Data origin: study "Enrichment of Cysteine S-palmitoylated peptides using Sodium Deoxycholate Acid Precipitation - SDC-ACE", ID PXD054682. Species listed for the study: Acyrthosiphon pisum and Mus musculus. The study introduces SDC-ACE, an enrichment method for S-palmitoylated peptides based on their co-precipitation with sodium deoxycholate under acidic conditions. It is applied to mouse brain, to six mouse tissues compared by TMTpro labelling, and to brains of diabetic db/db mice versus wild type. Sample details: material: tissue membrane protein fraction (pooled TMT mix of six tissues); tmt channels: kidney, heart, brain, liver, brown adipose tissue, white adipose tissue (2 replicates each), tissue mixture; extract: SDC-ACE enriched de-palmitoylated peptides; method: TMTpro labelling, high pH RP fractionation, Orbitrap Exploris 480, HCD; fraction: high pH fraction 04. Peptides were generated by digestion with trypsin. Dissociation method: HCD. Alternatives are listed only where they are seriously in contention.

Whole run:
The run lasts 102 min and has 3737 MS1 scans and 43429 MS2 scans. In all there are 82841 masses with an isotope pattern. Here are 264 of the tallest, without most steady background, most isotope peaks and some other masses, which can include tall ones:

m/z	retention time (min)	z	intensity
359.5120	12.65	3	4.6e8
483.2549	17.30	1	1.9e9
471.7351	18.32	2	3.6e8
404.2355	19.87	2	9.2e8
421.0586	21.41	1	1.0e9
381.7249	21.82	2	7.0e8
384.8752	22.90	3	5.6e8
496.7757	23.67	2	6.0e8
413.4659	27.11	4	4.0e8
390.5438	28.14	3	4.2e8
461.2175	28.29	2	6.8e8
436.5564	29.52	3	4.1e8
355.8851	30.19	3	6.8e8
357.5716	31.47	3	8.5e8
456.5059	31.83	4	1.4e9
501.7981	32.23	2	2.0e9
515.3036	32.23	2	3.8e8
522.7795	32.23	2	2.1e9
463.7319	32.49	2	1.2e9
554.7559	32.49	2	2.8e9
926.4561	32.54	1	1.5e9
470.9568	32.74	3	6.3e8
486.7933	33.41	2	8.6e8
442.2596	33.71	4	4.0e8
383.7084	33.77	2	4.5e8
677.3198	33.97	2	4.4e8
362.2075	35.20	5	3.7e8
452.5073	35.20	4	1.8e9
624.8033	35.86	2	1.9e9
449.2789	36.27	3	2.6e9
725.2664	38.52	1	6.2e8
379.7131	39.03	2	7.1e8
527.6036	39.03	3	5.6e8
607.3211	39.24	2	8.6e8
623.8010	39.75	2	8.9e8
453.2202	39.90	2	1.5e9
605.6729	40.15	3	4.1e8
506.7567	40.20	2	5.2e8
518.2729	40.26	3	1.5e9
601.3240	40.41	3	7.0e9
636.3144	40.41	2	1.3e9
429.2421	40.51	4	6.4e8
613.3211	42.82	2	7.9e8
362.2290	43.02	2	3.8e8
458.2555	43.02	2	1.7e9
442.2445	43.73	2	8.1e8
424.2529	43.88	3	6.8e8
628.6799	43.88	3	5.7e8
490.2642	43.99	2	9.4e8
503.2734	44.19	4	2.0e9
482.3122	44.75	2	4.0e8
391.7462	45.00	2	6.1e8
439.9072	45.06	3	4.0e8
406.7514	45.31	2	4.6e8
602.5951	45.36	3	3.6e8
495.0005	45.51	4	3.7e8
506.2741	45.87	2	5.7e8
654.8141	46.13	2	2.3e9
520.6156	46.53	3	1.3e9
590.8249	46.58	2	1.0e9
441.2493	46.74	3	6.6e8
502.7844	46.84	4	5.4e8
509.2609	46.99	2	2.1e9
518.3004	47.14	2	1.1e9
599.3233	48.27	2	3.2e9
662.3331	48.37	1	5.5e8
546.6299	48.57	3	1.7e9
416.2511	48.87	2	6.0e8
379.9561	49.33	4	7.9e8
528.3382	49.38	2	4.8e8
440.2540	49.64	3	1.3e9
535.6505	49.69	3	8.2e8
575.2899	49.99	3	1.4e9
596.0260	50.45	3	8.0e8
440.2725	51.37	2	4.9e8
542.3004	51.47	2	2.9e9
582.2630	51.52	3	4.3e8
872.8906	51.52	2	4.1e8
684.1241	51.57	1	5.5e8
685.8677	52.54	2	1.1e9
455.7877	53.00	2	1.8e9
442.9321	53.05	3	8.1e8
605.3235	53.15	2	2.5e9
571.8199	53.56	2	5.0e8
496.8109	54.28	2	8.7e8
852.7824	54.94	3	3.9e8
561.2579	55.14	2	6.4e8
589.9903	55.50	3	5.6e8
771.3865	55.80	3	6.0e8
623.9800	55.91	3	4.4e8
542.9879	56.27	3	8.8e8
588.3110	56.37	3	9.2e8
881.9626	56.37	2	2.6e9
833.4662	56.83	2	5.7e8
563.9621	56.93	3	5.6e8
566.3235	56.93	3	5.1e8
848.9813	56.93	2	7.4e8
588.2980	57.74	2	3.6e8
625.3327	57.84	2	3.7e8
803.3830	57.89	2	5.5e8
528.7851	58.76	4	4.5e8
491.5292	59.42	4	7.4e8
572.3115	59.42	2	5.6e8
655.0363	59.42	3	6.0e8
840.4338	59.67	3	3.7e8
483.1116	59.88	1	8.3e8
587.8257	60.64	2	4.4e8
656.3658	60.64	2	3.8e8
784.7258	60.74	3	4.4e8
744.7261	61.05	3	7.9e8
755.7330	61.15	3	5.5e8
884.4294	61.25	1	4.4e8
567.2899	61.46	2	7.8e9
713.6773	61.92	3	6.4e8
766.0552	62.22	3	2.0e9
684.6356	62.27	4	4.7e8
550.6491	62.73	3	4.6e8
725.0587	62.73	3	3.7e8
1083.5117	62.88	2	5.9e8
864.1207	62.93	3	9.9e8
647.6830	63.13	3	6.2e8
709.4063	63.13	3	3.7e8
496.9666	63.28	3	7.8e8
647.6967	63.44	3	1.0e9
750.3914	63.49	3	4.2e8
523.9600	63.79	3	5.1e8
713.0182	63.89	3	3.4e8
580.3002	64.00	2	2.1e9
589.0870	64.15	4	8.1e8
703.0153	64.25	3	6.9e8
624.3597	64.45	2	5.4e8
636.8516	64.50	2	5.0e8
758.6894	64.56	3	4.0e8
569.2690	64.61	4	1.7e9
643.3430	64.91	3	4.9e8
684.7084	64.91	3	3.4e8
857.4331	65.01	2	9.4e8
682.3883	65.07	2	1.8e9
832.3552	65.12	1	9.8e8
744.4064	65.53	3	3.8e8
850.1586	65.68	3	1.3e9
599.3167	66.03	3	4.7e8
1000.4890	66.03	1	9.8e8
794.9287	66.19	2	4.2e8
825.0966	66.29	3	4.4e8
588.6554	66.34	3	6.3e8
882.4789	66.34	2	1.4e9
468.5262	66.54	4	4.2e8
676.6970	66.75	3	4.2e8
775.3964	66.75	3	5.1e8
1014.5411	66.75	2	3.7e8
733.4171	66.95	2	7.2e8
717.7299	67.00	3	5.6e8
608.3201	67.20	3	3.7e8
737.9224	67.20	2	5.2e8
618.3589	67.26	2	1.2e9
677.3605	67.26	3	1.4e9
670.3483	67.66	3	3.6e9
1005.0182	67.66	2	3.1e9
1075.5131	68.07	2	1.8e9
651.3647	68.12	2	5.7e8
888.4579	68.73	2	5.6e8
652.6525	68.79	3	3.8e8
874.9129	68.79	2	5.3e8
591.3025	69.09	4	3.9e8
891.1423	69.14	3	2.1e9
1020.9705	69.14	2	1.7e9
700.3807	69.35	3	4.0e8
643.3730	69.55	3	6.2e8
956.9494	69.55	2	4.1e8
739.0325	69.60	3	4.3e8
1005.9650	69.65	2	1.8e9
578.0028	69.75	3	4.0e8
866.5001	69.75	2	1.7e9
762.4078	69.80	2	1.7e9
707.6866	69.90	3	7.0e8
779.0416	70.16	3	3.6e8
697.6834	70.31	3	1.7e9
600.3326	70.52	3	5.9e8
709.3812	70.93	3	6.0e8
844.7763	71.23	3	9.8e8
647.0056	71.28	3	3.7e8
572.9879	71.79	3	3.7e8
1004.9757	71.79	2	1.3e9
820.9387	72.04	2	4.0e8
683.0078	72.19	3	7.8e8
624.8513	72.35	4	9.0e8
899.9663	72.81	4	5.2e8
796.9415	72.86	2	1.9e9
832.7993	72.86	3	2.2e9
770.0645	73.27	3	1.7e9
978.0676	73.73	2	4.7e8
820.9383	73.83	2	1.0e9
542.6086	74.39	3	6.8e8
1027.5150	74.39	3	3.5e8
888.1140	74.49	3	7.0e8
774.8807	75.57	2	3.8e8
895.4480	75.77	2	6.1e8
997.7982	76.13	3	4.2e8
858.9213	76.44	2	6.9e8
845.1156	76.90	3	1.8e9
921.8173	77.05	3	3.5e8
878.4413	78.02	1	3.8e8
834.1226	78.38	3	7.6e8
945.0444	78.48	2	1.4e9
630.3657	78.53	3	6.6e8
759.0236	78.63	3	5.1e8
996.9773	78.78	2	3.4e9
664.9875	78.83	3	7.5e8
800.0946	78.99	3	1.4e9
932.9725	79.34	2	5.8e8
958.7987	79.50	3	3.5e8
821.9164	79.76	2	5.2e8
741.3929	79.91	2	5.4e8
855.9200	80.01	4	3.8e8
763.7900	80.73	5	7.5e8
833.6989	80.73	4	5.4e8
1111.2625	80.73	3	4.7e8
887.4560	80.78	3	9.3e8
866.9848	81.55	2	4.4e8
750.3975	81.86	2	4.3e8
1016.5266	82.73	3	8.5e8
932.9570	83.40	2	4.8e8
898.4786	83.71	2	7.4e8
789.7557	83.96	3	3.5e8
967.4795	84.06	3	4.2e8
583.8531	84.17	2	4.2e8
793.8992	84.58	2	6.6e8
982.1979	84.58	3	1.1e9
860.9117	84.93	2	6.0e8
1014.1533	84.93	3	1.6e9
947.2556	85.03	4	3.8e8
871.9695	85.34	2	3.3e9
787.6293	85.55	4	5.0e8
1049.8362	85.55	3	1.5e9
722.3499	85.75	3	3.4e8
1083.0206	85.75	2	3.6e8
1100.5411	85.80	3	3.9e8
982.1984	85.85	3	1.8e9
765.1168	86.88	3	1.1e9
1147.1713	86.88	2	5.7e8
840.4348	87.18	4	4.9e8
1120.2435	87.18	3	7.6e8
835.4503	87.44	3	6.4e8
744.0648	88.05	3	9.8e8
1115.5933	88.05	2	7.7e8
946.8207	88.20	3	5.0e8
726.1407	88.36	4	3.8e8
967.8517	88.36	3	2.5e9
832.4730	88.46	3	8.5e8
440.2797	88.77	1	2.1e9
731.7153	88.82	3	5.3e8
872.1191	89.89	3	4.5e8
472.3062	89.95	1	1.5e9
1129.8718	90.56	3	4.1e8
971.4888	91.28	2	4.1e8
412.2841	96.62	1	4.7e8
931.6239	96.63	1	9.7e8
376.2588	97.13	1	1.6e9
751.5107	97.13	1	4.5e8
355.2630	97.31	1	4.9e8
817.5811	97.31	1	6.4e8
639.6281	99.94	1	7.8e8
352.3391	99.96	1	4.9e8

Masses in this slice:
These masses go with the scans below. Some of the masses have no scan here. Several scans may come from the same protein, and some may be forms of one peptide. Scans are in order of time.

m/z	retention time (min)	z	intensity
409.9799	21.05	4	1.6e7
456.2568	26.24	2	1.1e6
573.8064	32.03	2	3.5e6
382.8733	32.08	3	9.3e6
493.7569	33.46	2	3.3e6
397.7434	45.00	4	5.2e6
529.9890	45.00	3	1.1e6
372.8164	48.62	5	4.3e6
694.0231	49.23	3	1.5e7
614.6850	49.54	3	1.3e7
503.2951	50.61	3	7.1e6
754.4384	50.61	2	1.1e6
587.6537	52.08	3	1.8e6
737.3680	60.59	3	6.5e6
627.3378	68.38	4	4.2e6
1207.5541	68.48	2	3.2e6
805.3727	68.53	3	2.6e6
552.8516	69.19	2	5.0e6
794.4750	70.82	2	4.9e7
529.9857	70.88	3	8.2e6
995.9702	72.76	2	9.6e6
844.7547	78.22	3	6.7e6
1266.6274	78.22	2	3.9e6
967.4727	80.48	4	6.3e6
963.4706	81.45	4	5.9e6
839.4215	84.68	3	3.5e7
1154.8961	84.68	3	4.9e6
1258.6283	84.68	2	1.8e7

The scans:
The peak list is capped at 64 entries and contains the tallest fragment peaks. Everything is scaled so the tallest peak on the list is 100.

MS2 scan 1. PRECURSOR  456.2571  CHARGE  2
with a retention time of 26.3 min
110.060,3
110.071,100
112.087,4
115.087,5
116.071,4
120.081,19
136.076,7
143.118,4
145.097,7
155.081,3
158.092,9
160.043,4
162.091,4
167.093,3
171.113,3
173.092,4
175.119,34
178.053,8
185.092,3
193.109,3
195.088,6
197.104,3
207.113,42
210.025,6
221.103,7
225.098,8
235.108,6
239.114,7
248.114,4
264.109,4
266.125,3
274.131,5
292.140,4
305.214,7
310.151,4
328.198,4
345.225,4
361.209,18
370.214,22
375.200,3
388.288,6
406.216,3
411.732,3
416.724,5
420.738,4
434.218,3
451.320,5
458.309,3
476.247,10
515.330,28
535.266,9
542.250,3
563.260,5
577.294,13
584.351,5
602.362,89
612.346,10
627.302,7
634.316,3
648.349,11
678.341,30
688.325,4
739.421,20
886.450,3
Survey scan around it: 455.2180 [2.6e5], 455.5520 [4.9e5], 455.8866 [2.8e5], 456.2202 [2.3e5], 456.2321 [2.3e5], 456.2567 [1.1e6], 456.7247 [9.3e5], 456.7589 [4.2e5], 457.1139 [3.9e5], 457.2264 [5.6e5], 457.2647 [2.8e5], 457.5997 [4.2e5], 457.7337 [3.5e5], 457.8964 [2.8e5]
Possible sequences:
#1 ATHSGLGLR [0.99]
Peak labels: 110.07: immonium H; 112.09: immonium R-NH3; 143.12: internal GL-CO; 145.10: a2; 155.08: b2-H2O; 158.09: y1-NH3; 171.11: internal GL; 173.09: b2; 175.12: y1; 197.10: internal HS-CO; 221.10: internal TH-H2O; 225.10: internal HS; 239.11: internal TH; 292.14: b3-H2O; 310.15: b3; 328.20: y3-NH3; 345.23: y3; 361.21: y7-H2O++; 370.21: y7++; 411.73: y8-H2O++; 420.74: y8++; 458.31: y4; 515.33: y5; 584.35: y6-H2O; 602.36: y6; 739.42: y7

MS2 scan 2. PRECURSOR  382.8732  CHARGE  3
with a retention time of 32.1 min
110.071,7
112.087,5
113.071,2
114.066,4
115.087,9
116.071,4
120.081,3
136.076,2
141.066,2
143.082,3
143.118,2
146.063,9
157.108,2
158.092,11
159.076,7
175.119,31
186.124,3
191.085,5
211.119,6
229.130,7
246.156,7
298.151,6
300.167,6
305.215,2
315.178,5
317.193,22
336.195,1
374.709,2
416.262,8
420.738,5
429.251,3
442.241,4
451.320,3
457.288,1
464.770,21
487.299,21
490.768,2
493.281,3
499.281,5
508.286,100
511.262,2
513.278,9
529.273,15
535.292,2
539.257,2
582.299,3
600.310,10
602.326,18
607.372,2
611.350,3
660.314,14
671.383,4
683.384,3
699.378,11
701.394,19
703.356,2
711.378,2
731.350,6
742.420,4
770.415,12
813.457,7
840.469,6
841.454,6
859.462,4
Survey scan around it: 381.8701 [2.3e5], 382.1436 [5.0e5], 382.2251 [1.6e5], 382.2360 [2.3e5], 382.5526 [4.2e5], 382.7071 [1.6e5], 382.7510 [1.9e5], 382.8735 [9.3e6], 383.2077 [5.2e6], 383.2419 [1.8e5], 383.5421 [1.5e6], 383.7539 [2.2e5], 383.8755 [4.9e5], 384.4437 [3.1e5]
Possible sequences:
#1 MSARVDAVAAR [0.99]
Peak labels: 112.09: immonium R-NH3; 115.09: internal AA-CO; 141.07: internal SA-H2O; 143.08: internal AA; 157.11: y1-H2O; 158.09: y1-NH3; 159.08: internal SA; 175.12: y1; 191.09: a2; 229.13: y2-NH3; 246.16: y2; 300.17: y3-NH3; 315.18: internal SAR; 317.19: y3; 416.26: y4; 420.74: y8-NH3++; 429.25: y8++; 442.24: internal ARVD; 464.77: y9++; 487.30: y5; 499.28: y10-H2O++; 508.29: y10++; 602.33: y6; 660.31: b6; 683.38: y7-H2O; 701.39: y7; 703.36: a7; 731.35: b7; 840.47: y8-NH3

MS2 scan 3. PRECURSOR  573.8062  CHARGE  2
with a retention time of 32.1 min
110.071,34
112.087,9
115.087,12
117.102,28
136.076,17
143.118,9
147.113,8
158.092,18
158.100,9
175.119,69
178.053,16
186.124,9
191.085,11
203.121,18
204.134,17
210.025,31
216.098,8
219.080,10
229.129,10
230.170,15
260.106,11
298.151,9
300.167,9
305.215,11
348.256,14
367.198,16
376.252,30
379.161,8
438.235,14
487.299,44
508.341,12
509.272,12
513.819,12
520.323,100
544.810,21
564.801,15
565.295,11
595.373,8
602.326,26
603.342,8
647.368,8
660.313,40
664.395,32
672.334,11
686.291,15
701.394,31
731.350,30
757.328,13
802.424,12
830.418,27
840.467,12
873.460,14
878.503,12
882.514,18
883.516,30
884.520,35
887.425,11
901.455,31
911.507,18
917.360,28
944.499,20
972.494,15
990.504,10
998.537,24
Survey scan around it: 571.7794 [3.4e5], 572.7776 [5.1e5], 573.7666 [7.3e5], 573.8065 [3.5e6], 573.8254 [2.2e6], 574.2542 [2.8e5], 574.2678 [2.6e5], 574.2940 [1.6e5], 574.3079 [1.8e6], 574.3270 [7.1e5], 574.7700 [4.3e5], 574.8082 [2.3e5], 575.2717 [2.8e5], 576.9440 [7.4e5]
Same neutral mass as scan 2, in a different charge state and at about the same time. The peaks in common include scan 2's b6, b7, y1, y5, y6 and y7.
Possible sequences:
#1 MSARVDAVAAR [0.99]
Peak labels: 112.09: immonium R-NH3; 158.09: y1-NH3; 175.12: y1; 191.09: a2; 219.08: b2; 229.13: y2-NH3; 300.17: y3-NH3; 487.30: y5; 564.80: prec-H2O++; 565.30: prec-NH3++; 602.33: y6; 660.31: b6; 701.39: y7; 731.35: b7; 802.42: a8; 830.42: b8; 840.47: y8-NH3; 873.46: a9; 901.46: b9; 911.51: y9-NH3; 944.50: a10; 972.49: b10; 998.54: y10-NH3

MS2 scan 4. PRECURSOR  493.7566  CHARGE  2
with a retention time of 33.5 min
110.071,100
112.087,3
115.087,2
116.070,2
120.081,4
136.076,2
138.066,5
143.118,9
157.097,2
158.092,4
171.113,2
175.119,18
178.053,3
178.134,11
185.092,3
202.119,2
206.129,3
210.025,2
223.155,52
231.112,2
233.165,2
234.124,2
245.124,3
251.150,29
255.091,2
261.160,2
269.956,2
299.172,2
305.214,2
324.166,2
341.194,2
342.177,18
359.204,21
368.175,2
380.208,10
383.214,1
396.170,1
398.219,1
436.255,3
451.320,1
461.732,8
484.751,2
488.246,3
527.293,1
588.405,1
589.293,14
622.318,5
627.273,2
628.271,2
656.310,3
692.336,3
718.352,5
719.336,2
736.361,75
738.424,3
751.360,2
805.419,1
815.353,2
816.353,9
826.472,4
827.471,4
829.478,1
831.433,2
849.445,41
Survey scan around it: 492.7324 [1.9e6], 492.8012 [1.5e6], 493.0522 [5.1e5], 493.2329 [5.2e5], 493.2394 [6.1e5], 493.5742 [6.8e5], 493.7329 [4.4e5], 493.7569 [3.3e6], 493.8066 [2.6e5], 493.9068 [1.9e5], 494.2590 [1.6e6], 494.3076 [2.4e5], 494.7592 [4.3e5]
Possible sequences:
#1 HLFTEPSR [0.99]
Peak labels: 110.07: immonium H; 112.09: immonium R-NH3; 120.08: immonium F; 157.10: internal PS-CO; 158.09: y1-NH3; 175.12: y1; 185.09: internal PS; 223.16: a2; 233.17: internal LF-CO; 245.12: y2-NH3; 251.15: b2; 261.16: internal LF; 341.19: y3-H2O; 342.18: y3-NH3; 359.20: y3; 380.21: b3-H2O; 398.22: b3; 484.75: prec-H2O++; 488.25: y4; 589.29: y5; 718.35: y6-H2O; 719.34: y6-NH3; 736.36: y6; 831.43: y7-H2O; 849.45: y7

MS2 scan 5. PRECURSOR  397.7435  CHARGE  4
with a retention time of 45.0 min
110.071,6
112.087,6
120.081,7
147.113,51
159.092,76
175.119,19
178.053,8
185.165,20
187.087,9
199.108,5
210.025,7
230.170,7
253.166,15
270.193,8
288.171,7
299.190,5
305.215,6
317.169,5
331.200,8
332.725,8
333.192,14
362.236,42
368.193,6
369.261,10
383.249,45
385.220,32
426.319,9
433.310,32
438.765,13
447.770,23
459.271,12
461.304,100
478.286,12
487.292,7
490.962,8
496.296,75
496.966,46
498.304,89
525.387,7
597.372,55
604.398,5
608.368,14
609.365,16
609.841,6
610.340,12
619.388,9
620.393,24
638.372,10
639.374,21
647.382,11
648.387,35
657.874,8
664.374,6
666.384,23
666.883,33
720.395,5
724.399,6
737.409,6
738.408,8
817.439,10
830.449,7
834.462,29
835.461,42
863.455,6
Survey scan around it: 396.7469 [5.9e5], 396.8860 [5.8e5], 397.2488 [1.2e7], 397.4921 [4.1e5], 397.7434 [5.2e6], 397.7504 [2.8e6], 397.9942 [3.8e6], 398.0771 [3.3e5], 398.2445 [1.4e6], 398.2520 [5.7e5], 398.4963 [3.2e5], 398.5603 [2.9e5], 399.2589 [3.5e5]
Possible sequences:
#1 VIRLDPETGK(+304.21)R [0.99]
Peak labels: 112.09: immonium R-NH3; 175.12: y1; 185.17: a2; 299.19: b5++; 305.22: tag ion; 331.20: y6+++; 332.73: y3++; 369.26: b3; 383.25: y4++; 385.22: internal RLD; 438.77: y5-H2O++; 447.77: y5++; 459.27: y9+++; 487.29: y6-H2O++; 496.30: y6++; 496.97: y10+++; 498.30: internal IRLD; 597.37: b5

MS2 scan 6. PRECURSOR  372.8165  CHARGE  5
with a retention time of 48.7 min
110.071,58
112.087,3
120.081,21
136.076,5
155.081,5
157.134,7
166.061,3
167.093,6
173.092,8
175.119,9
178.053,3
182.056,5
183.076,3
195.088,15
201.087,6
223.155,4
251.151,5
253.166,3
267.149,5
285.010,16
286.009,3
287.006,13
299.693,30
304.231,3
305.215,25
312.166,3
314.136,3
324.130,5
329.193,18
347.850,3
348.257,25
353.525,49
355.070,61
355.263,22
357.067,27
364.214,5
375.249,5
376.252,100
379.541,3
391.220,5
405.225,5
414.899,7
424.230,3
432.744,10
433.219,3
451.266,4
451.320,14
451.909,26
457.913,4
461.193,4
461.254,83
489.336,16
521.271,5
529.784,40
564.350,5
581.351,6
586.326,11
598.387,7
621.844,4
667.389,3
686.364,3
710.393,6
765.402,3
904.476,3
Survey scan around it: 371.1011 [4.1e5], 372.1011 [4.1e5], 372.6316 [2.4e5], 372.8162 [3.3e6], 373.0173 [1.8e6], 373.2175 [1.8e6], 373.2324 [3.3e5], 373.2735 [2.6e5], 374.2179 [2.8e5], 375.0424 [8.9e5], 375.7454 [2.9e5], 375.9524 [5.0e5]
Possible sequences:
#1 (+304.21)-AIEALHGHELRPGR [0.99]
Peak labels: 110.07: immonium H; 112.09: immonium R-NH3; 155.08: internal PG; 167.09: internal HG-CO; 173.09: internal EA-CO; 175.12: y1; 183.08: internal EA-H2O; 195.09: internal HG; 201.09: internal EA; 223.16: internal LH-CO; 251.15: internal LH; 299.69: y5++; 305.22: tag ion; 312.17: y3-NH3; 324.13: internal GHE; 329.19: y3; 348.26: a1; 353.53: y9+++; 364.21: y6++; 376.25: b1; 391.22: y10+++; 414.90: y11+++; 424.23: y7-NH3++; 432.74: y7++; 457.91: y12+++; 461.19: internal HGHE; 461.25: y8++; 489.34: b2; 521.27: y9-NH3++; 529.78: y9++; 581.35: y5-NH3; 586.33: y10++; 621.84: y11++; 686.36: y12++; 710.39: y6-NH3; 904.48: y8-NH3

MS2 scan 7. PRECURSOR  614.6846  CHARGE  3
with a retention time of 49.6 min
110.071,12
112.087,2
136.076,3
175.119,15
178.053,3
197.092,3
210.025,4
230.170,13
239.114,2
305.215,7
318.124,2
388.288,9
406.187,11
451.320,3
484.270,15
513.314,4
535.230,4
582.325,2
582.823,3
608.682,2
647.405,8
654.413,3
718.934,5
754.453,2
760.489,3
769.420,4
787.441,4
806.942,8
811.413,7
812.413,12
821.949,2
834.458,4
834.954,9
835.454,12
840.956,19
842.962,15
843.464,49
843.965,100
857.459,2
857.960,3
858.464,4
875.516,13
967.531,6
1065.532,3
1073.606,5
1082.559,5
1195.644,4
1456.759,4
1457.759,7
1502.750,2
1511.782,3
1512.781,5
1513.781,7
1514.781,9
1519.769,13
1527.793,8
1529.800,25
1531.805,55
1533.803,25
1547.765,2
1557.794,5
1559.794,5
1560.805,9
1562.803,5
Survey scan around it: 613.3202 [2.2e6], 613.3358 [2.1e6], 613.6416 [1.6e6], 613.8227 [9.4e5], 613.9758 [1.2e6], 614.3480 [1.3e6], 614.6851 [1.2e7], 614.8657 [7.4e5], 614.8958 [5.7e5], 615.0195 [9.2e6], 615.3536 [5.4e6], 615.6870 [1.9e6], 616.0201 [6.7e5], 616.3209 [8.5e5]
Possible sequences:
#1 (+42.01)-ATK(+304.21)IDK(+304.21)EAC(+57.02)R [0.99]
Peak labels: 112.09: immonium R-NH3; 175.12: y1; 197.09: b2-H2O; 305.22: tag ion; 318.12: y2-NH3; 406.19: y3; 484.27: y5++; 535.23: y4; 608.68: prec-H2O+++; 647.41: b3; 654.41: b6++; 718.93: b7++; 754.45: b8++; 760.49: b4; 875.52: b5; 967.53: y5; 1065.53: y6-NH3; 1082.56: y6; 1195.64: y7

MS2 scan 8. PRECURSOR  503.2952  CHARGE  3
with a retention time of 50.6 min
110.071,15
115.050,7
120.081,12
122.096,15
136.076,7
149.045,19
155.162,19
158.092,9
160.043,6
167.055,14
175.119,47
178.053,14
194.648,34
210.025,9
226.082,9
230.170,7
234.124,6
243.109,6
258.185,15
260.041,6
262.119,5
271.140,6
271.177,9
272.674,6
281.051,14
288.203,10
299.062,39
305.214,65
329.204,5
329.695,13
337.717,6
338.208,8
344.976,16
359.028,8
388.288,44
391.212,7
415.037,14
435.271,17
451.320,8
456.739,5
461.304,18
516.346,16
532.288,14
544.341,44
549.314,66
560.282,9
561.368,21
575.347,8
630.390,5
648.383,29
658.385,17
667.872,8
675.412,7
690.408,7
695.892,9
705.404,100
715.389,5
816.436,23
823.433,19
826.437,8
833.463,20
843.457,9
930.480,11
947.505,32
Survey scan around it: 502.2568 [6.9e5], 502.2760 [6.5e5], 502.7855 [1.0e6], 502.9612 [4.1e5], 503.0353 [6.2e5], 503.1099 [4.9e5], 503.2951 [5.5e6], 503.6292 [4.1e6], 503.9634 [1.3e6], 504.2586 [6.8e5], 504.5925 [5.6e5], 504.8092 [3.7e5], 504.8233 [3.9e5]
Possible sequences:
#1 QK(+304.21)NQGVNFLR [0.99]
Peak labels: 120.08: immonium F; 158.09: y1-NH3; 175.12: y1; 234.12: internal NF-CO; 243.11: internal NQ; 262.12: internal NF; 271.14: internal GVN; 271.18: y2-NH3; 272.67: b2-NH3++; 288.20: y2; 305.21: tag ion; 329.20: b3-H2O++; 329.70: b3-NH3++; 338.21: b3++; 435.27: y3; 532.29: y4-NH3; 544.34: b2-NH3; 549.31: y4; 561.37: b2; 648.38: y5; 658.39: b3-NH3; 675.41: b3; 690.41: y9++; 705.40: y6; 816.44: y7-NH3; 833.46: y7; 843.46: b5-NH3; 930.48: y8-NH3; 947.51: y8

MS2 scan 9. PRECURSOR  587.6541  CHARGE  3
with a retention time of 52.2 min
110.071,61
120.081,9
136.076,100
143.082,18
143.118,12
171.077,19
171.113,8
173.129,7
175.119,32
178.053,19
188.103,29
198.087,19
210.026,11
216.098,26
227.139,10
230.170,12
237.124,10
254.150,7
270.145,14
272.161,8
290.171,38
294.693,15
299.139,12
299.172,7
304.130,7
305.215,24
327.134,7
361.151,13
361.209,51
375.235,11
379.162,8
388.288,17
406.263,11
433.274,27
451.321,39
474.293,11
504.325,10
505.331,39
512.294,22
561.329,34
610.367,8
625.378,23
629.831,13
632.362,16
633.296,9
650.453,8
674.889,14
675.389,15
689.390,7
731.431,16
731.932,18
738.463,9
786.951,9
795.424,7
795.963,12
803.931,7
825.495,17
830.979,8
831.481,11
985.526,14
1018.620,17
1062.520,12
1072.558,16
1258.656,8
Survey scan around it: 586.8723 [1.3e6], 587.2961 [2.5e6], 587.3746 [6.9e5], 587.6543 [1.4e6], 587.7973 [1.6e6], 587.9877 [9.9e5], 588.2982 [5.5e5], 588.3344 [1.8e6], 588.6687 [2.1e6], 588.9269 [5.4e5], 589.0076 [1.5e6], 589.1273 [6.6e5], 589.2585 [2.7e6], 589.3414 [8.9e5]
Possible sequences:
#1 (+304.21)-QQQSC(+57.02)SIIHSLR [0.99]
Peak labels: 110.07: immonium H; 175.12: y1; 305.22: tag ion; 361.15: internal C(+57.02)SI; 375.24: y3; 433.27: b1; 512.29: y4; 561.33: b2; 625.38: y5; 689.39: b3; 738.46: y6; 825.50: y7; 985.53: y8; 1072.56: y9

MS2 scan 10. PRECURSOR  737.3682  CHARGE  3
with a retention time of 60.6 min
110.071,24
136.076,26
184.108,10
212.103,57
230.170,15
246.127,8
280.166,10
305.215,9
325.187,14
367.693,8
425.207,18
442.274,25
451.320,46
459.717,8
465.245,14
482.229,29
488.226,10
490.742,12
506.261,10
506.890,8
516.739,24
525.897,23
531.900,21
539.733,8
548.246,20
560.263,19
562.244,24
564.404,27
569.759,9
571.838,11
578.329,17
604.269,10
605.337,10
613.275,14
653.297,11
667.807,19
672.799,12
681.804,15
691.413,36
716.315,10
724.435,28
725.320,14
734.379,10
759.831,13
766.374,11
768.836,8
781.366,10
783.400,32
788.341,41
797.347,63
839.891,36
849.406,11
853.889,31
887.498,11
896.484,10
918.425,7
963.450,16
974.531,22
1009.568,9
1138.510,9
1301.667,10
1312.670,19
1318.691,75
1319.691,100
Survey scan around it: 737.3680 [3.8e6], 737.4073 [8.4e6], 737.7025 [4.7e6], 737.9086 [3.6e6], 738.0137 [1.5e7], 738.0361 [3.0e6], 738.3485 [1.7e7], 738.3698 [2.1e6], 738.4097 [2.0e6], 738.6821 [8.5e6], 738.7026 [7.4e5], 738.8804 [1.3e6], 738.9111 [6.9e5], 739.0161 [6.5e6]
Possible sequences:
#1 (+304.21)-HYEDNC(+57.02)ISYC(+57.02)IK(+304.21) [0.99]
Peak labels: 110.07: immonium H; 136.08: immonium Y; 305.22: tag ion; 367.69: b3++; 425.21: b4++; 442.27: b1; 451.32: y1; 482.23: b5++; 562.24: b6++; 564.40: y2; 605.34: b2; 653.30: b8-H2O++; 724.44: y3; 734.38: b3; 849.41: b4; 887.50: y4; 963.45: b5; 974.53: y5

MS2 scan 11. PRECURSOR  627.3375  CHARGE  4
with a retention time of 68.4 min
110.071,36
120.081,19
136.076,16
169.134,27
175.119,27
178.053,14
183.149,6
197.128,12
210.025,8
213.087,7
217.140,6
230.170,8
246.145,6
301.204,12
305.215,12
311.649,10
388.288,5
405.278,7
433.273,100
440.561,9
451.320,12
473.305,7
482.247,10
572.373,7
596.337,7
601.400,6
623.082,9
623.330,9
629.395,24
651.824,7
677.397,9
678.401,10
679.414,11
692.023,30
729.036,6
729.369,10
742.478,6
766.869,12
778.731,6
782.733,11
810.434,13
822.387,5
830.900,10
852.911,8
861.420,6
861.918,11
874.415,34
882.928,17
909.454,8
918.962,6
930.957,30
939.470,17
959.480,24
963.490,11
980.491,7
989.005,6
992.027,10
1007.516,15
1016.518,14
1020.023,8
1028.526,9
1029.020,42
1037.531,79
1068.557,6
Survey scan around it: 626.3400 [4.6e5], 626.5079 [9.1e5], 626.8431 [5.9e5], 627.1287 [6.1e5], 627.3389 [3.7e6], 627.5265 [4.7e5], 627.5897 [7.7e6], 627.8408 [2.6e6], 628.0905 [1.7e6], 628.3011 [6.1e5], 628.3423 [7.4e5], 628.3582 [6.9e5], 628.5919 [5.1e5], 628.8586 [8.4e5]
Possible sequences:
#1 (+304.21)-QPVLSQTEARELVERC(+57.02)MR [0.90]
Peak labels: 169.13: internal PV-CO; 175.12: y1; 197.13: internal PV; 305.22: tag ion; 311.65: y4++; 405.28: a1; 433.27: b1; 440.56: y10+++; 482.25: y7++; 601.40: a3; 623.08: prec-NH3++++; 623.33: prec-NH3++++ iso1; 629.40: b3; 651.82: y10-NH3++; 692.02: y17+++; 742.48: b4; 766.87: y12-NH3++; 830.90: y13-NH3++; 874.42: y14-NH3++; 882.93: y14++; 930.96: y15-NH3++; 939.47: y15++; 963.49: y7; 980.49: y16-NH3++; 989.01: y16++; 1028.53: y17-H2O++; 1029.02: y17-NH3++; 1037.53: y17++

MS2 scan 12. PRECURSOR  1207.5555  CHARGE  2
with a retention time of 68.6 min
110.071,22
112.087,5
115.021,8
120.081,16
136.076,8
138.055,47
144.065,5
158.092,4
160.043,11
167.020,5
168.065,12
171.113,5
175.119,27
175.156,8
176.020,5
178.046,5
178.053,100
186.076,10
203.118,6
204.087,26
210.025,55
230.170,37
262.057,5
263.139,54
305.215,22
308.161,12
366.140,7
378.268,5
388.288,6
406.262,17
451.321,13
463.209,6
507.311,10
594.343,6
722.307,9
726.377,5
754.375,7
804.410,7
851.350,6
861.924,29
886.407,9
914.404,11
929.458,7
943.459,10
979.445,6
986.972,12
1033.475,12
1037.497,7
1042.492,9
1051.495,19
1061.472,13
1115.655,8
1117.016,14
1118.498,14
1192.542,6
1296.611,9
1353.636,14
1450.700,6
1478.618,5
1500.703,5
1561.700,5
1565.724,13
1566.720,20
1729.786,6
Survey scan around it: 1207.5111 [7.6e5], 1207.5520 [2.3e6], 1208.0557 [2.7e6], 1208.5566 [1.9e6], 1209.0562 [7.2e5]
Possible sequences:
#1 (+304.21)-TTSC(+57.02)C(+57.02)FGGK(+304.21)DYSEMY [0.99]
Peak labels: 120.08: immonium F; 136.08: immonium Y; 305.22: tag ion; 378.27: a1; 406.26: b1; 507.31: b2; 594.34: b3; 726.38: a4; 754.38: b4; 804.41: b9++; 861.92: b10++; 886.41: a5; 914.40: b5; 943.46: b11++; 986.97: b12++; 1033.48: a6; 1042.49: b13-H2O++; 1051.50: b13++; 1061.47: b6; 1117.02: b14++; 1118.50: b7; 1296.61: y8; 1353.64: y9; 1500.70: y10

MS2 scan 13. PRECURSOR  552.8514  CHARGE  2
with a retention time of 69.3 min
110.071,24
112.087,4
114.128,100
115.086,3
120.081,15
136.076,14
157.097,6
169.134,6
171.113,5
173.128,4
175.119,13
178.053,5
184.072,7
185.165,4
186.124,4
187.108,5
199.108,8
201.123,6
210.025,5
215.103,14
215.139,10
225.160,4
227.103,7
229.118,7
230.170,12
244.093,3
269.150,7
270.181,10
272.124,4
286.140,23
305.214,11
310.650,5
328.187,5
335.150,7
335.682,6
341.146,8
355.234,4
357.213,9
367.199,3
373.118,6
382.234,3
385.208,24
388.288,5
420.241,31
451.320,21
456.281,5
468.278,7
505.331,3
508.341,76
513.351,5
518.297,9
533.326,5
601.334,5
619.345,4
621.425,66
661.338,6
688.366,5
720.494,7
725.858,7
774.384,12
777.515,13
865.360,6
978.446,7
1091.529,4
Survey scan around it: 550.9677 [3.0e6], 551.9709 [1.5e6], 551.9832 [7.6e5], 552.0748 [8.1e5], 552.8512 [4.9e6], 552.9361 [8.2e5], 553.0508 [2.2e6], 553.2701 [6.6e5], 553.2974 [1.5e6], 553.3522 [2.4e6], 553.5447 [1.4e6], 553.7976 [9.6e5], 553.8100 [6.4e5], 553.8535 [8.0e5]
Possible sequences:
#1 VDLGVLGK(+304.21) [0.99]
Peak labels: 187.11: a2; 215.10: b2; 270.18: internal LGV; 286.14: internal DLG; 305.21: tag ion; 328.19: b3; 357.21: a4; 367.20: b4-H2O; 385.21: b4; 451.32: y1; 508.34: y2; 621.43: y3; 720.49: y4; 777.52: y5

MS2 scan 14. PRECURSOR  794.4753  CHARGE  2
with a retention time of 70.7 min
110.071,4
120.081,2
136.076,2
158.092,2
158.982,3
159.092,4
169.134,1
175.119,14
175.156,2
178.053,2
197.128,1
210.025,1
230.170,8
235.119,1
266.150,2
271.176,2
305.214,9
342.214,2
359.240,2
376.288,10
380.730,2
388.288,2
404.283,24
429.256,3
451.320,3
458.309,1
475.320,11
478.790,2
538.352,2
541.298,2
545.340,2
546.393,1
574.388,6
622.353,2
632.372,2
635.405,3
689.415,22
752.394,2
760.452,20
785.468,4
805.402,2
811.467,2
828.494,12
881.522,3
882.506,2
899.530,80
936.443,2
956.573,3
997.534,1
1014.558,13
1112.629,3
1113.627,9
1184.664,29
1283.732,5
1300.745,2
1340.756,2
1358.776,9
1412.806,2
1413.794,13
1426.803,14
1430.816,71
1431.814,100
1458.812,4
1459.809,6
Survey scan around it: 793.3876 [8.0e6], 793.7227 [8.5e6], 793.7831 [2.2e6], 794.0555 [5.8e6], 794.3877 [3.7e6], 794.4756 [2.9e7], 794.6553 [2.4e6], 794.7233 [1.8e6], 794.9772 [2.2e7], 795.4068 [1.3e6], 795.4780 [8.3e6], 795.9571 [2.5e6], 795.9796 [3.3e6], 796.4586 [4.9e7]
Possible sequences:
#1 (+304.21)-VAVDAPVSSVALR [0.99]
Peak labels: 158.09: y1-NH3; 169.13: internal PV-CO; 175.12: y1; 197.13: internal PV; 271.18: y2-NH3; 305.21: tag ion; 342.21: y3-NH3; 359.24: y3; 376.29: a1; 404.28: b1; 458.31: y4; 475.32: b2; 541.30: internal PVSSVA; 545.34: y5; 546.39: a3; 574.39: b3; 632.37: y6; 689.42: b4; 760.45: b5; 785.47: prec-H2O++; 811.47: y8-NH3; 828.49: y8; 881.52: y9-H2O; 882.51: y9-NH3; 899.53: y9; 956.57: b7; 997.53: y10-NH3; 1014.56: y10; 1112.63: b9-H2O; 1113.63: y11; 1184.66: y12; 1300.75: b11

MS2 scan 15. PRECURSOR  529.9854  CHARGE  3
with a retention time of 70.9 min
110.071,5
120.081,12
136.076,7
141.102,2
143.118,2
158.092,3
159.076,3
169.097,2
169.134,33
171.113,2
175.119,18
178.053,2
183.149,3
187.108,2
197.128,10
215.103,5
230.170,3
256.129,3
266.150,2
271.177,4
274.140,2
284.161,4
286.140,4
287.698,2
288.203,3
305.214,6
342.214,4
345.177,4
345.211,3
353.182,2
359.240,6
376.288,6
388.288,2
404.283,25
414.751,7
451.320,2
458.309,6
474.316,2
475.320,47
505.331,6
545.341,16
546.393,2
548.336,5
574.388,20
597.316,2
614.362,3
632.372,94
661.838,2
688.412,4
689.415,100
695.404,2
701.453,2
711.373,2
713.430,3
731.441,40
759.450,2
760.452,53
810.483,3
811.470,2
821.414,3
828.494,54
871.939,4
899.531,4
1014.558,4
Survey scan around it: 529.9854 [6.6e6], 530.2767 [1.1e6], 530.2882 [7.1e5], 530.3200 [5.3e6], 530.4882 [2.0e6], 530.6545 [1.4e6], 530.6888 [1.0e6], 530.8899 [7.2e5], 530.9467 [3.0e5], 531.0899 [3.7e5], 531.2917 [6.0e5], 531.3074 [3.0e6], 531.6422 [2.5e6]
The same neutral mass as scan 14, at another charge and at about the same time. Recurring here: scan 14's y1, y3, y4, y5, y6, y8, y9 and y10.
Possible sequences:
#1 (+304.21)-VAVDAPVSSVALR [0.99]
Peak labels: 141.10: internal AP-CO; 143.12: internal AV-CO; 158.09: y1-NH3; 169.10: internal AP; 169.13: internal PV-CO; 171.11: internal AV; 175.12: y1; 187.11: internal VS; 197.13: internal PV; 215.10: internal VD; 256.13: internal VSS-H2O; 266.15: internal PVS-H2O; 271.18: y2-NH3; 274.14: internal VSS; 284.16: internal PVS; 286.14: internal AVD; 288.20: y2; 305.21: tag ion; 342.21: y3-NH3; 345.18: internal SSVA; 359.24: y3; 376.29: a1; 404.28: b1; 414.75: y8++; 458.31: y4; 475.32: b2; 545.34: y5; 546.39: a3; 574.39: b3; 614.36: y6-H2O; 632.37: y6; 689.42: b4; 713.43: y7-H2O; 731.44: y7; 760.45: b5; 810.48: y8-H2O; 811.47: y8-NH3; 828.49: y8; 899.53: y9; 1014.56: y10

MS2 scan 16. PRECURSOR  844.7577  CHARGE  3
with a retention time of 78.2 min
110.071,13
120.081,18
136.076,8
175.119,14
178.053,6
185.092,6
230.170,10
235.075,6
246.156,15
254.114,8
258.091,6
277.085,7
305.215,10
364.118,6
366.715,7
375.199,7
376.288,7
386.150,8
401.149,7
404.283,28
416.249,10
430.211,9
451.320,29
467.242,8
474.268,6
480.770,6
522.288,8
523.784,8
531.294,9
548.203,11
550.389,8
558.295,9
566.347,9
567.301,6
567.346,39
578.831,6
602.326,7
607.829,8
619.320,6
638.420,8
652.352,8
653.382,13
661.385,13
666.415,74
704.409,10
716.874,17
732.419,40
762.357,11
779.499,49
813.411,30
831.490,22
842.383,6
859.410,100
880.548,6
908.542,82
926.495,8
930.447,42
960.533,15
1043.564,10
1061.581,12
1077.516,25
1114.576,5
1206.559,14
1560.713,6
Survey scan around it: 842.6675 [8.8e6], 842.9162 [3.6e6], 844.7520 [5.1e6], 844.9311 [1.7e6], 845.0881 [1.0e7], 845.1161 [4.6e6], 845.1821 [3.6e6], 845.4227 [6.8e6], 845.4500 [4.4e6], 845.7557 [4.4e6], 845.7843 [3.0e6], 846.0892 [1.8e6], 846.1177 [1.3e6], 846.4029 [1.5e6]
Possible sequences:
#1 (+304.21)-VYVIEPSSM(+15.99)EFAPC(+57.02)QVEAR [0.99]
Peak labels: 120.08: immonium F; 136.08: immonium Y; 175.12: y1; 185.09: internal PS; 235.08: internal SM(+15.99); 246.16: y2; 258.09: internal PC(+57.02); 277.09: internal M(+15.99)E; 305.22: tag ion; 364.12: internal SM(+15.99)E; 375.20: y3; 376.29: a1; 386.15: internal PC(+57.02)Q; 404.28: b1; 430.21: y7++; 474.27: y4; 548.20: internal PSSM(+15.99)E; 567.35: b2; 602.33: y5; 638.42: a3; 666.42: b3; 762.36: y6; 779.50: b4; 842.38: y7-NH3; 859.41: y7; 880.55: a5; 908.54: b5; 930.45: y8; 1077.52: y9; 1206.56: y10; 1560.71: y14-CH4SO
Probably mixed in: (+304.21)-NLEAVETLGSTSTIC(+57.02)SDK(+304.21) (3+, m/z 845.12): 451.32: y1; 566.35: y2; 653.38: y3; 661.39: b3; 732.42: b4; 813.41: y4; 831.49: b5; 926.50: y5; 960.53: b6; 1061.58: b7; 1114.58: y7

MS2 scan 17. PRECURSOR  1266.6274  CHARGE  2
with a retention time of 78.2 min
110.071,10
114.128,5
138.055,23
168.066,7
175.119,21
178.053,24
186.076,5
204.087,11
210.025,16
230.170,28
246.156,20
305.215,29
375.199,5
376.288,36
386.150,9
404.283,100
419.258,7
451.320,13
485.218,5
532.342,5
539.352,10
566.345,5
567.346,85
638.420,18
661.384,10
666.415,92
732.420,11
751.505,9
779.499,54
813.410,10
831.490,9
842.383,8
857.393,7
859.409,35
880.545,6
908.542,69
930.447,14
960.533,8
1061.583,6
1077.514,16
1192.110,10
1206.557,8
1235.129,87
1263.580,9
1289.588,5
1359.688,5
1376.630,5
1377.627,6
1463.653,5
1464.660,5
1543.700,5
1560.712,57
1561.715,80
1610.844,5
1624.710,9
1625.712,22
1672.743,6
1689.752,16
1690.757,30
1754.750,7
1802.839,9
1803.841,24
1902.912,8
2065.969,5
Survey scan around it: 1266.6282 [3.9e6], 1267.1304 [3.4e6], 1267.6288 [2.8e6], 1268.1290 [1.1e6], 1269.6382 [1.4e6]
The same neutral mass as scan 16, at another charge and at about the same time. The peaks in common include that scan's b5, y1, y2, y3, y7, y8, y9 and y10.
Possible sequences:
#1 (+304.21)-VYVIEPSSM(+15.99)EFAPC(+57.02)QVEAR [0.99]
Peak labels: 175.12: y1; 246.16: y2; 305.22: tag ion; 375.20: y3; 376.29: a1; 386.15: internal PC(+57.02)Q; 404.28: b1; 485.22: internal PC(+57.02)QV; 539.35: a2; 567.35: b2; 638.42: a3; 666.42: b3; 751.51: a4; 779.50: b4; 842.38: y7-NH3; 859.41: y7; 880.55: a5; 908.54: b5; 930.45: y8; 1077.51: y9; 1206.56: y10; 1289.59: y11-CH4SO; 1376.63: y12-CH4SO; 1377.63: y12-CH4SO iso1; 1463.65: y13-CH4SO; 1464.66: y13-CH4SO iso1; 1560.71: y14-CH4SO; 1561.72: y14-CH4SO iso1; 1624.71: y14; 1689.75: y15-CH4SO; 1690.76: y15-CH4SO iso1; 1802.84: y16-CH4SO

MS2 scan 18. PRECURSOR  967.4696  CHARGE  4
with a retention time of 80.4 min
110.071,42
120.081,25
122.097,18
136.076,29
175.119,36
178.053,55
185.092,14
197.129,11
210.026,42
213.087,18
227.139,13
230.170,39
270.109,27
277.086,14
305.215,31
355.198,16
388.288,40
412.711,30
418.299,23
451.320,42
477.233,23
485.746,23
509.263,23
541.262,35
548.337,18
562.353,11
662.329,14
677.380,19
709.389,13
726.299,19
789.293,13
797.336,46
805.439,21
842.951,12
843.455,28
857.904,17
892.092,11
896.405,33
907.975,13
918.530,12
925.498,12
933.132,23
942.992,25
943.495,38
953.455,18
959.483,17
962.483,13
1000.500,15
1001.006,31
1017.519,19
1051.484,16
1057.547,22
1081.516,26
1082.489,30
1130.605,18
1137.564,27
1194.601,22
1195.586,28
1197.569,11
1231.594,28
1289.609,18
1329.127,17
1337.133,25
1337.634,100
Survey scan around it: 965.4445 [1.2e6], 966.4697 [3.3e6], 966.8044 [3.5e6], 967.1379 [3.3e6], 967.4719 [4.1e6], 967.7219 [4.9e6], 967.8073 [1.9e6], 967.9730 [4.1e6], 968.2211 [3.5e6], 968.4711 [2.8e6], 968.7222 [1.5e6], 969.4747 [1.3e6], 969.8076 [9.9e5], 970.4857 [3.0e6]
Possible sequences:
#1 M(+15.99)EK(+304.21)DEQIPDGMC(+57.02)IDAEGK(+304.21)LWVAC(+57.02)YNGGR [0.99]
Peak labels: 136.08: immonium Y; 175.12: y1; 213.09: b2-CH4SO; 270.11: internal PDG; 277.09: b2; 305.22: tag ion; 355.20: b3++; 412.71: b4++; 477.23: b5++; 541.26: b6++; 677.38: internal EK(+304.21)D; 709.39: b3; 726.30: y6; 797.34: y7; 805.44: internal K(+304.21)DEQ; 842.95: y12++; 896.41: y8; 942.99: y14++; 943.50: y14++ iso1; 953.46: b5; 1000.50: y15++; 1001.01: y15++ iso1; 1017.52: b6-CH4SO; 1081.52: b6; 1082.49: y9; 1130.61: b7-CH4SO; 1194.60: b7; 1231.59: b27+++; 1337.13: y21++

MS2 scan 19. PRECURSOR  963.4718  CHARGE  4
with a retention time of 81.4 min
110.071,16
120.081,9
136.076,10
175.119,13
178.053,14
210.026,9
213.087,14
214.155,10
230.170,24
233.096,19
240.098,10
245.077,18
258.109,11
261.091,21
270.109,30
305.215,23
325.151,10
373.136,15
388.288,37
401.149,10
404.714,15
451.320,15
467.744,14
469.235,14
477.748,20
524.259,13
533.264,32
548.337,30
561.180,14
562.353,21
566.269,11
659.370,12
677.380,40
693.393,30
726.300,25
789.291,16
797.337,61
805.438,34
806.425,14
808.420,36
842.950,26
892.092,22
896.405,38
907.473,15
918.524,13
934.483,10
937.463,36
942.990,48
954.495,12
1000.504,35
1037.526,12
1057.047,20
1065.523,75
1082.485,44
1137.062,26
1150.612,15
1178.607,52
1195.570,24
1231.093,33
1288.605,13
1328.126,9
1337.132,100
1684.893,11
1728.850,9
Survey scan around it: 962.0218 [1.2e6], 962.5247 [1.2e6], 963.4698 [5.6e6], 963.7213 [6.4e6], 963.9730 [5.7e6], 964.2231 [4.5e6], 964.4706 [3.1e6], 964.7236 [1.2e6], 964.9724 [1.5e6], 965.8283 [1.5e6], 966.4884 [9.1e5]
Against scan 18, this peptide measures about 15.99 Da lighter. The peaks in common include scan 18's y6, y7, y8, y9, y12++, y14++, y15++ and y21++. Moved by the same mass, divided by the ion's charge: that scan's b2 to 261.09, b3 to 693.39, b4++ to 404.71, b5 to 937.46, b5++ to 469.24.
Possible sequences:
#1 MEK(+304.21)DEQIPDGMC(+57.02)IDAEGK(+304.21)LWVAC(+57.02)YNGGR [0.99]
Peak labels: 136.08: immonium Y; 175.12: y1; 213.09: internal PD; 233.10: a2; 240.10: internal EQ-H2O; 245.08: internal DE; 258.11: internal EQ; 261.09: b2; 270.11: internal PDG; 305.22: tag ion; 373.14: internal DEQ; 401.15: internal PDGM; 404.71: b4++; 469.24: b5++; 524.26: b6-H2O++; 533.26: b6++; 548.34: internal K(+304.21)D; 561.18: internal PDGMC(+57.02); 562.35: internal EK(+304.21); 566.27: y5; 659.37: internal EK(+304.21)D-H2O; 677.38: internal EK(+304.21)D; 693.39: b3; 726.30: y6; 797.34: y7; 805.44: internal K(+304.21)DEQ; 806.43: internal EK(+304.21)DE; 808.42: b4; 842.95: y12++; 896.41: y8; 907.47: y13++; 934.48: y14-NH3++; 937.46: b5; 942.99: y14++; 1000.50: y15++; 1037.53: a6; 1057.05: y16++; 1065.52: b6; 1082.49: y9; 1137.06: y17++; 1150.61: a7; 1178.61: b7; 1195.57: y10; 1231.09: y19++; 1288.61: y20++; 1328.13: y21-H2O++; 1337.13: y21++; 1684.89: y12

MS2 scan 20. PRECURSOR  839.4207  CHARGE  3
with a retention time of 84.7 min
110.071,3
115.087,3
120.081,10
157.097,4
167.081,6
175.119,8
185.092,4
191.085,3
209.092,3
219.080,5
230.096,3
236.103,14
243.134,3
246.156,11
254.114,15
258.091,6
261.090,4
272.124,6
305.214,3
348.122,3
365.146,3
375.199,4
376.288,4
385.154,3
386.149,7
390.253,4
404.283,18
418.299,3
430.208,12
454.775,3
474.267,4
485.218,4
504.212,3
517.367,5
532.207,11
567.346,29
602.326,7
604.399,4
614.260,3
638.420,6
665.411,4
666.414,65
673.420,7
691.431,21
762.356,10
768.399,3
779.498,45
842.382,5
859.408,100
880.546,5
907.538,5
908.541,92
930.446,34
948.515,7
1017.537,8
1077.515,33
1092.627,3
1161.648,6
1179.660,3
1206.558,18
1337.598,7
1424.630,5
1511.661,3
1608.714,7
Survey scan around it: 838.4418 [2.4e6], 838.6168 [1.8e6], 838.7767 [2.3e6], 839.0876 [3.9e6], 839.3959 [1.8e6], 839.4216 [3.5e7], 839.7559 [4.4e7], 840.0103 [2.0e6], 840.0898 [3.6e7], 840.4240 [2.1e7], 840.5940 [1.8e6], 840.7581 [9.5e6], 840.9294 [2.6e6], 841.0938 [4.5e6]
Compared with scan 17, the neutral mass is about 16.00 Da lighter. Recurring here: scan 17's b5, y1, y2, y3, y7, y8, y9 and y10. Shifted by that mass: scan 17's y14 to 1608.71.
Possible sequences:
#1 (+304.21)-VYVIEPSSMEFAPC(+57.02)QVEAR [0.99]
Peak labels: 120.08: immonium F; 157.10: internal PS-CO; 167.08: internal PS-H2O; 175.12: y1; 185.09: internal PS; 191.09: internal SM-CO; 219.08: internal SM; 230.10: internal PC(+57.02)-CO; 243.13: internal IE; 246.16: y2; 254.11: internal PSS-H2O; 258.09: internal PC(+57.02); 261.09: internal ME; 272.12: internal PSS; 305.21: tag ion; 348.12: internal SME; 375.20: y3; 376.29: a1; 386.15: internal PC(+57.02)Q; 404.28: b1; 430.21: y7++; 474.27: y4; 485.22: internal PC(+57.02)QV; 532.21: internal PSSME; 567.35: b2; 602.33: y5; 614.26: internal PC(+57.02)QVE; 638.42: a3; 666.41: b3; 762.36: y6; 779.50: b4; 842.38: y7-NH3; 859.41: y7; 880.55: a5; 908.54: b5; 930.45: y8; 1077.52: y9; 1092.63: b7; 1161.65: b8-H2O; 1179.66: b8; 1206.56: y10; 1337.60: y11; 1424.63: y12; 1511.66: y13; 1608.71: y14

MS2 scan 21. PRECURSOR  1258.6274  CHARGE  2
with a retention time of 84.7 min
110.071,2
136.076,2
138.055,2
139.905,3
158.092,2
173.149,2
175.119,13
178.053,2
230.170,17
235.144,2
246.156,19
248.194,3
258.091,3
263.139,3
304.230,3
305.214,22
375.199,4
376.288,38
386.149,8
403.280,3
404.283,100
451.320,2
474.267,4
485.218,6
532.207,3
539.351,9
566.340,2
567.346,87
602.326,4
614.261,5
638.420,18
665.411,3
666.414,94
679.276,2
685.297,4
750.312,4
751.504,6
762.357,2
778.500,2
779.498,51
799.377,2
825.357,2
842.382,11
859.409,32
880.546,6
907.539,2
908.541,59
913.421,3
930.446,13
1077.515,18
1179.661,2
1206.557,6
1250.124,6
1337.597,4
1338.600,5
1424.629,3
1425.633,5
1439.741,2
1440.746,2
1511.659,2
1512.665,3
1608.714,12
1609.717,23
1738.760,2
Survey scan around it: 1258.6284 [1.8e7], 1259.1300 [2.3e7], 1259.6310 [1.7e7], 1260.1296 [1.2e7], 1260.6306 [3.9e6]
Same neutral mass as scan 20, at another charge and at about the same time. Recurring here: that scan's y7, y8, y9, y10, y11, y12, y13 and y14.
Possible sequences:
#1 (+304.21)-VYVIEPSSMEFAPC(+57.02)QVEAR [0.99]
Peak labels: 136.08: immonium Y; 158.09: y1-NH3; 175.12: y1; 235.14: internal YV-CO; 246.16: y2; 258.09: internal PC(+57.02); 263.14: internal YV; 305.21: tag ion; 375.20: y3; 376.29: a1; 386.15: internal PC(+57.02)Q; 404.28: b1; 474.27: y4; 485.22: internal PC(+57.02)QV; 532.21: internal PSSME; 539.35: a2; 567.35: b2; 602.33: y5; 614.26: internal PC(+57.02)QVE; 638.42: a3; 666.41: b3; 679.28: internal PSSMEF; 685.30: internal PC(+57.02)QVEA; 751.50: a4; 762.36: y6; 779.50: b4; 842.38: y7-NH3; 859.41: y7; 880.55: a5; 908.54: b5; 913.42: y8-NH3; 930.45: y8; 1077.52: y9; 1179.66: b8; 1206.56: y10; 1250.12: prec-NH3++; 1337.60: y11; 1338.60: y11 iso1; 1424.63: y12; 1425.63: y12 iso1; 1439.74: b10; 1440.75: b10 iso1; 1511.66: y13; 1512.67: y13 iso1; 1608.71: y14; 1609.72: y14 iso1

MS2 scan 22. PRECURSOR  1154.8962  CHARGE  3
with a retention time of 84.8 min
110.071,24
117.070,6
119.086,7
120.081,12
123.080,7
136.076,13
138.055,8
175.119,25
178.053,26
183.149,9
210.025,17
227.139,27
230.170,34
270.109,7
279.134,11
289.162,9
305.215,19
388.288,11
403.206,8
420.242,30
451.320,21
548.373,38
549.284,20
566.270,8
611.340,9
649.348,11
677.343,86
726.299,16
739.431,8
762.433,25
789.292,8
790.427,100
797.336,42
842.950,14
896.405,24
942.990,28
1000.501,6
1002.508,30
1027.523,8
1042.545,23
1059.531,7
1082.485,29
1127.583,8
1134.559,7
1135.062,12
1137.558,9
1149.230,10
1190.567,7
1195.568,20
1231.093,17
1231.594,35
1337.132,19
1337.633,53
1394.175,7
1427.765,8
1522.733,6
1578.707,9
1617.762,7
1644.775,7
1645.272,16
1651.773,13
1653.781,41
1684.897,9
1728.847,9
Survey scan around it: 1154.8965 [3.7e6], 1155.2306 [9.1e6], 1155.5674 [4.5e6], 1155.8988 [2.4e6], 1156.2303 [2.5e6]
Relative to scan 19, this peptide measures about 388.19 Da lighter. Shared peaks include that scan's y9, y10, y12, y12++, y14++, y15++, y19++ and y21++. Moved by the same mass: that scan's b5 to 549.28 (b2 here), b6 to 677.34 (b3 here), b7 to 790.43 (b4 here).
Possible sequences:
#1 (+304.21)-DEQIPDGMC(+57.02)IDAEGK(+304.21)LWVAC(+57.02)YNGGR [0.99]
Peak labels: 136.08: immonium Y; 175.12: y1; 270.11: internal PDG; 289.16: y3; 305.22: tag ion; 403.21: y4; 420.24: b1; 549.28: b2; 566.27: y5; 649.35: a3; 677.34: b3; 726.30: y6; 762.43: a4; 790.43: b4; 797.34: y7; 842.95: y12++; 896.41: y8; 942.99: y14++; 1000.50: y15++; 1002.51: b6; 1059.53: b7; 1082.49: y9; 1134.56: b15++; 1135.06: b15++ iso1; 1149.23: prec-NH3+++; 1190.57: b8; 1195.57: y10; 1231.09: y19++; 1231.59: y19++ iso1; 1337.13: y21++; 1337.63: y21++ iso1; 1578.71: b11; 1644.78: b24++; 1645.27: b24++ iso1; 1684.90: y12

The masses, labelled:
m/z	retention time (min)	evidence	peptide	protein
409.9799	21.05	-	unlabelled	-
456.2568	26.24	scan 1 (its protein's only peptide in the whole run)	ATHSGLGLR	Nrp1 (rests on one peptide)
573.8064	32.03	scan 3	MSARVDAVAAR	Chmp1b1 (or a close relative)
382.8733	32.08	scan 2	MSARVDAVAAR	Chmp1b1 (or a close relative)
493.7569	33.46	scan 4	HLFTEPSR	Tmem135
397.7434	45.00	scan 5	VIRLDPETGK(+304.21)R	Rgn
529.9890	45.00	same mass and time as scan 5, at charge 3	VIRLDPETGK(+304.21)R	Rgn
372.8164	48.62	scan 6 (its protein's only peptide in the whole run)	(+304.21)-AIEALHGHELRPGR	Rbm14 (rests on one peptide)
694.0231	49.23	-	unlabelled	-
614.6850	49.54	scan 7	(+42.01)-ATK(+304.21)IDK(+304.21)EAC(+57.02)R	Cotl1
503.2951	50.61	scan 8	QK(+304.21)NQGVNFLR	Chmp1b1
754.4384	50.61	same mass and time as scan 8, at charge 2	QK(+304.21)NQGVNFLR	Chmp1b1
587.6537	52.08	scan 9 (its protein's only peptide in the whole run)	(+304.21)-QQQSC(+57.02)SIIHSLR	Nalcn (rests on one peptide)
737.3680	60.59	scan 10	(+304.21)-HYEDNC(+57.02)ISYC(+57.02)IK(+304.21)	Tmem135
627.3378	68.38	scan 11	(+304.21)-QPVLSQTEARELVERC(+57.02)MR	Psmb4
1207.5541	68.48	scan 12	(+304.21)-TTSC(+57.02)C(+57.02)FGGK(+304.21)DYSEMY	Rgn
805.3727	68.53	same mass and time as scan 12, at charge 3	(+304.21)-TTSC(+57.02)C(+57.02)FGGK(+304.21)DYSEMY	Rgn
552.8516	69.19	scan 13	VDLGVLGK(+304.21)	Pgm1
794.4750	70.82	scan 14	(+304.21)-VAVDAPVSSVALR	Rgn
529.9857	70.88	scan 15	(+304.21)-VAVDAPVSSVALR	Rgn
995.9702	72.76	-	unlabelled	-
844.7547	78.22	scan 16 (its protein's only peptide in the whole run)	(+304.21)-VYVIEPSSM(+15.99)EFAPC(+57.02)QVEAR	Nup210 (rests on one peptide)
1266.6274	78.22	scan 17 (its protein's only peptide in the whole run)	(+304.21)-VYVIEPSSM(+15.99)EFAPC(+57.02)QVEAR	Nup210 (rests on one peptide)
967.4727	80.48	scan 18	M(+15.99)EK(+304.21)DEQIPDGMC(+57.02)IDAEGK(+304.21)LWVAC(+57.02)YNGGR	Rgn
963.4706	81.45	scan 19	MEK(+304.21)DEQIPDGMC(+57.02)IDAEGK(+304.21)LWVAC(+57.02)YNGGR	Rgn
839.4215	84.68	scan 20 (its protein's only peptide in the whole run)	(+304.21)-VYVIEPSSMEFAPC(+57.02)QVEAR	Nup210 (rests on one peptide)
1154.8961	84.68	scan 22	(+304.21)-DEQIPDGMC(+57.02)IDAEGK(+304.21)LWVAC(+57.02)YNGGR	Rgn
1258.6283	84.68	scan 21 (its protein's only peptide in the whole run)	(+304.21)-VYVIEPSSMEFAPC(+57.02)QVEAR	Nup210 (rests on one peptide)

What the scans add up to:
- Scans 2, 3 and 8: 2 peptides of Charged multivesicular body protein 1B1 (Chmp1b1, Q99LU0). These scans cover residues 58-78 of its 199 residues. 1 of the peptides could also come from a close relative.
- Scans 4 and 10: 2 peptides of Transmembrane protein 135 (Tmem135, Q9CYV5). These scans cover residues 245-256 and 280-287 of its 458 residues.
- Scans 5, 12, 14, 15, 18, 19 and 22: 5 peptides of Regucalcin (Rgn, Q64374). These scans cover residues 52-64, 196-234 and 245-259 of its 299 residues.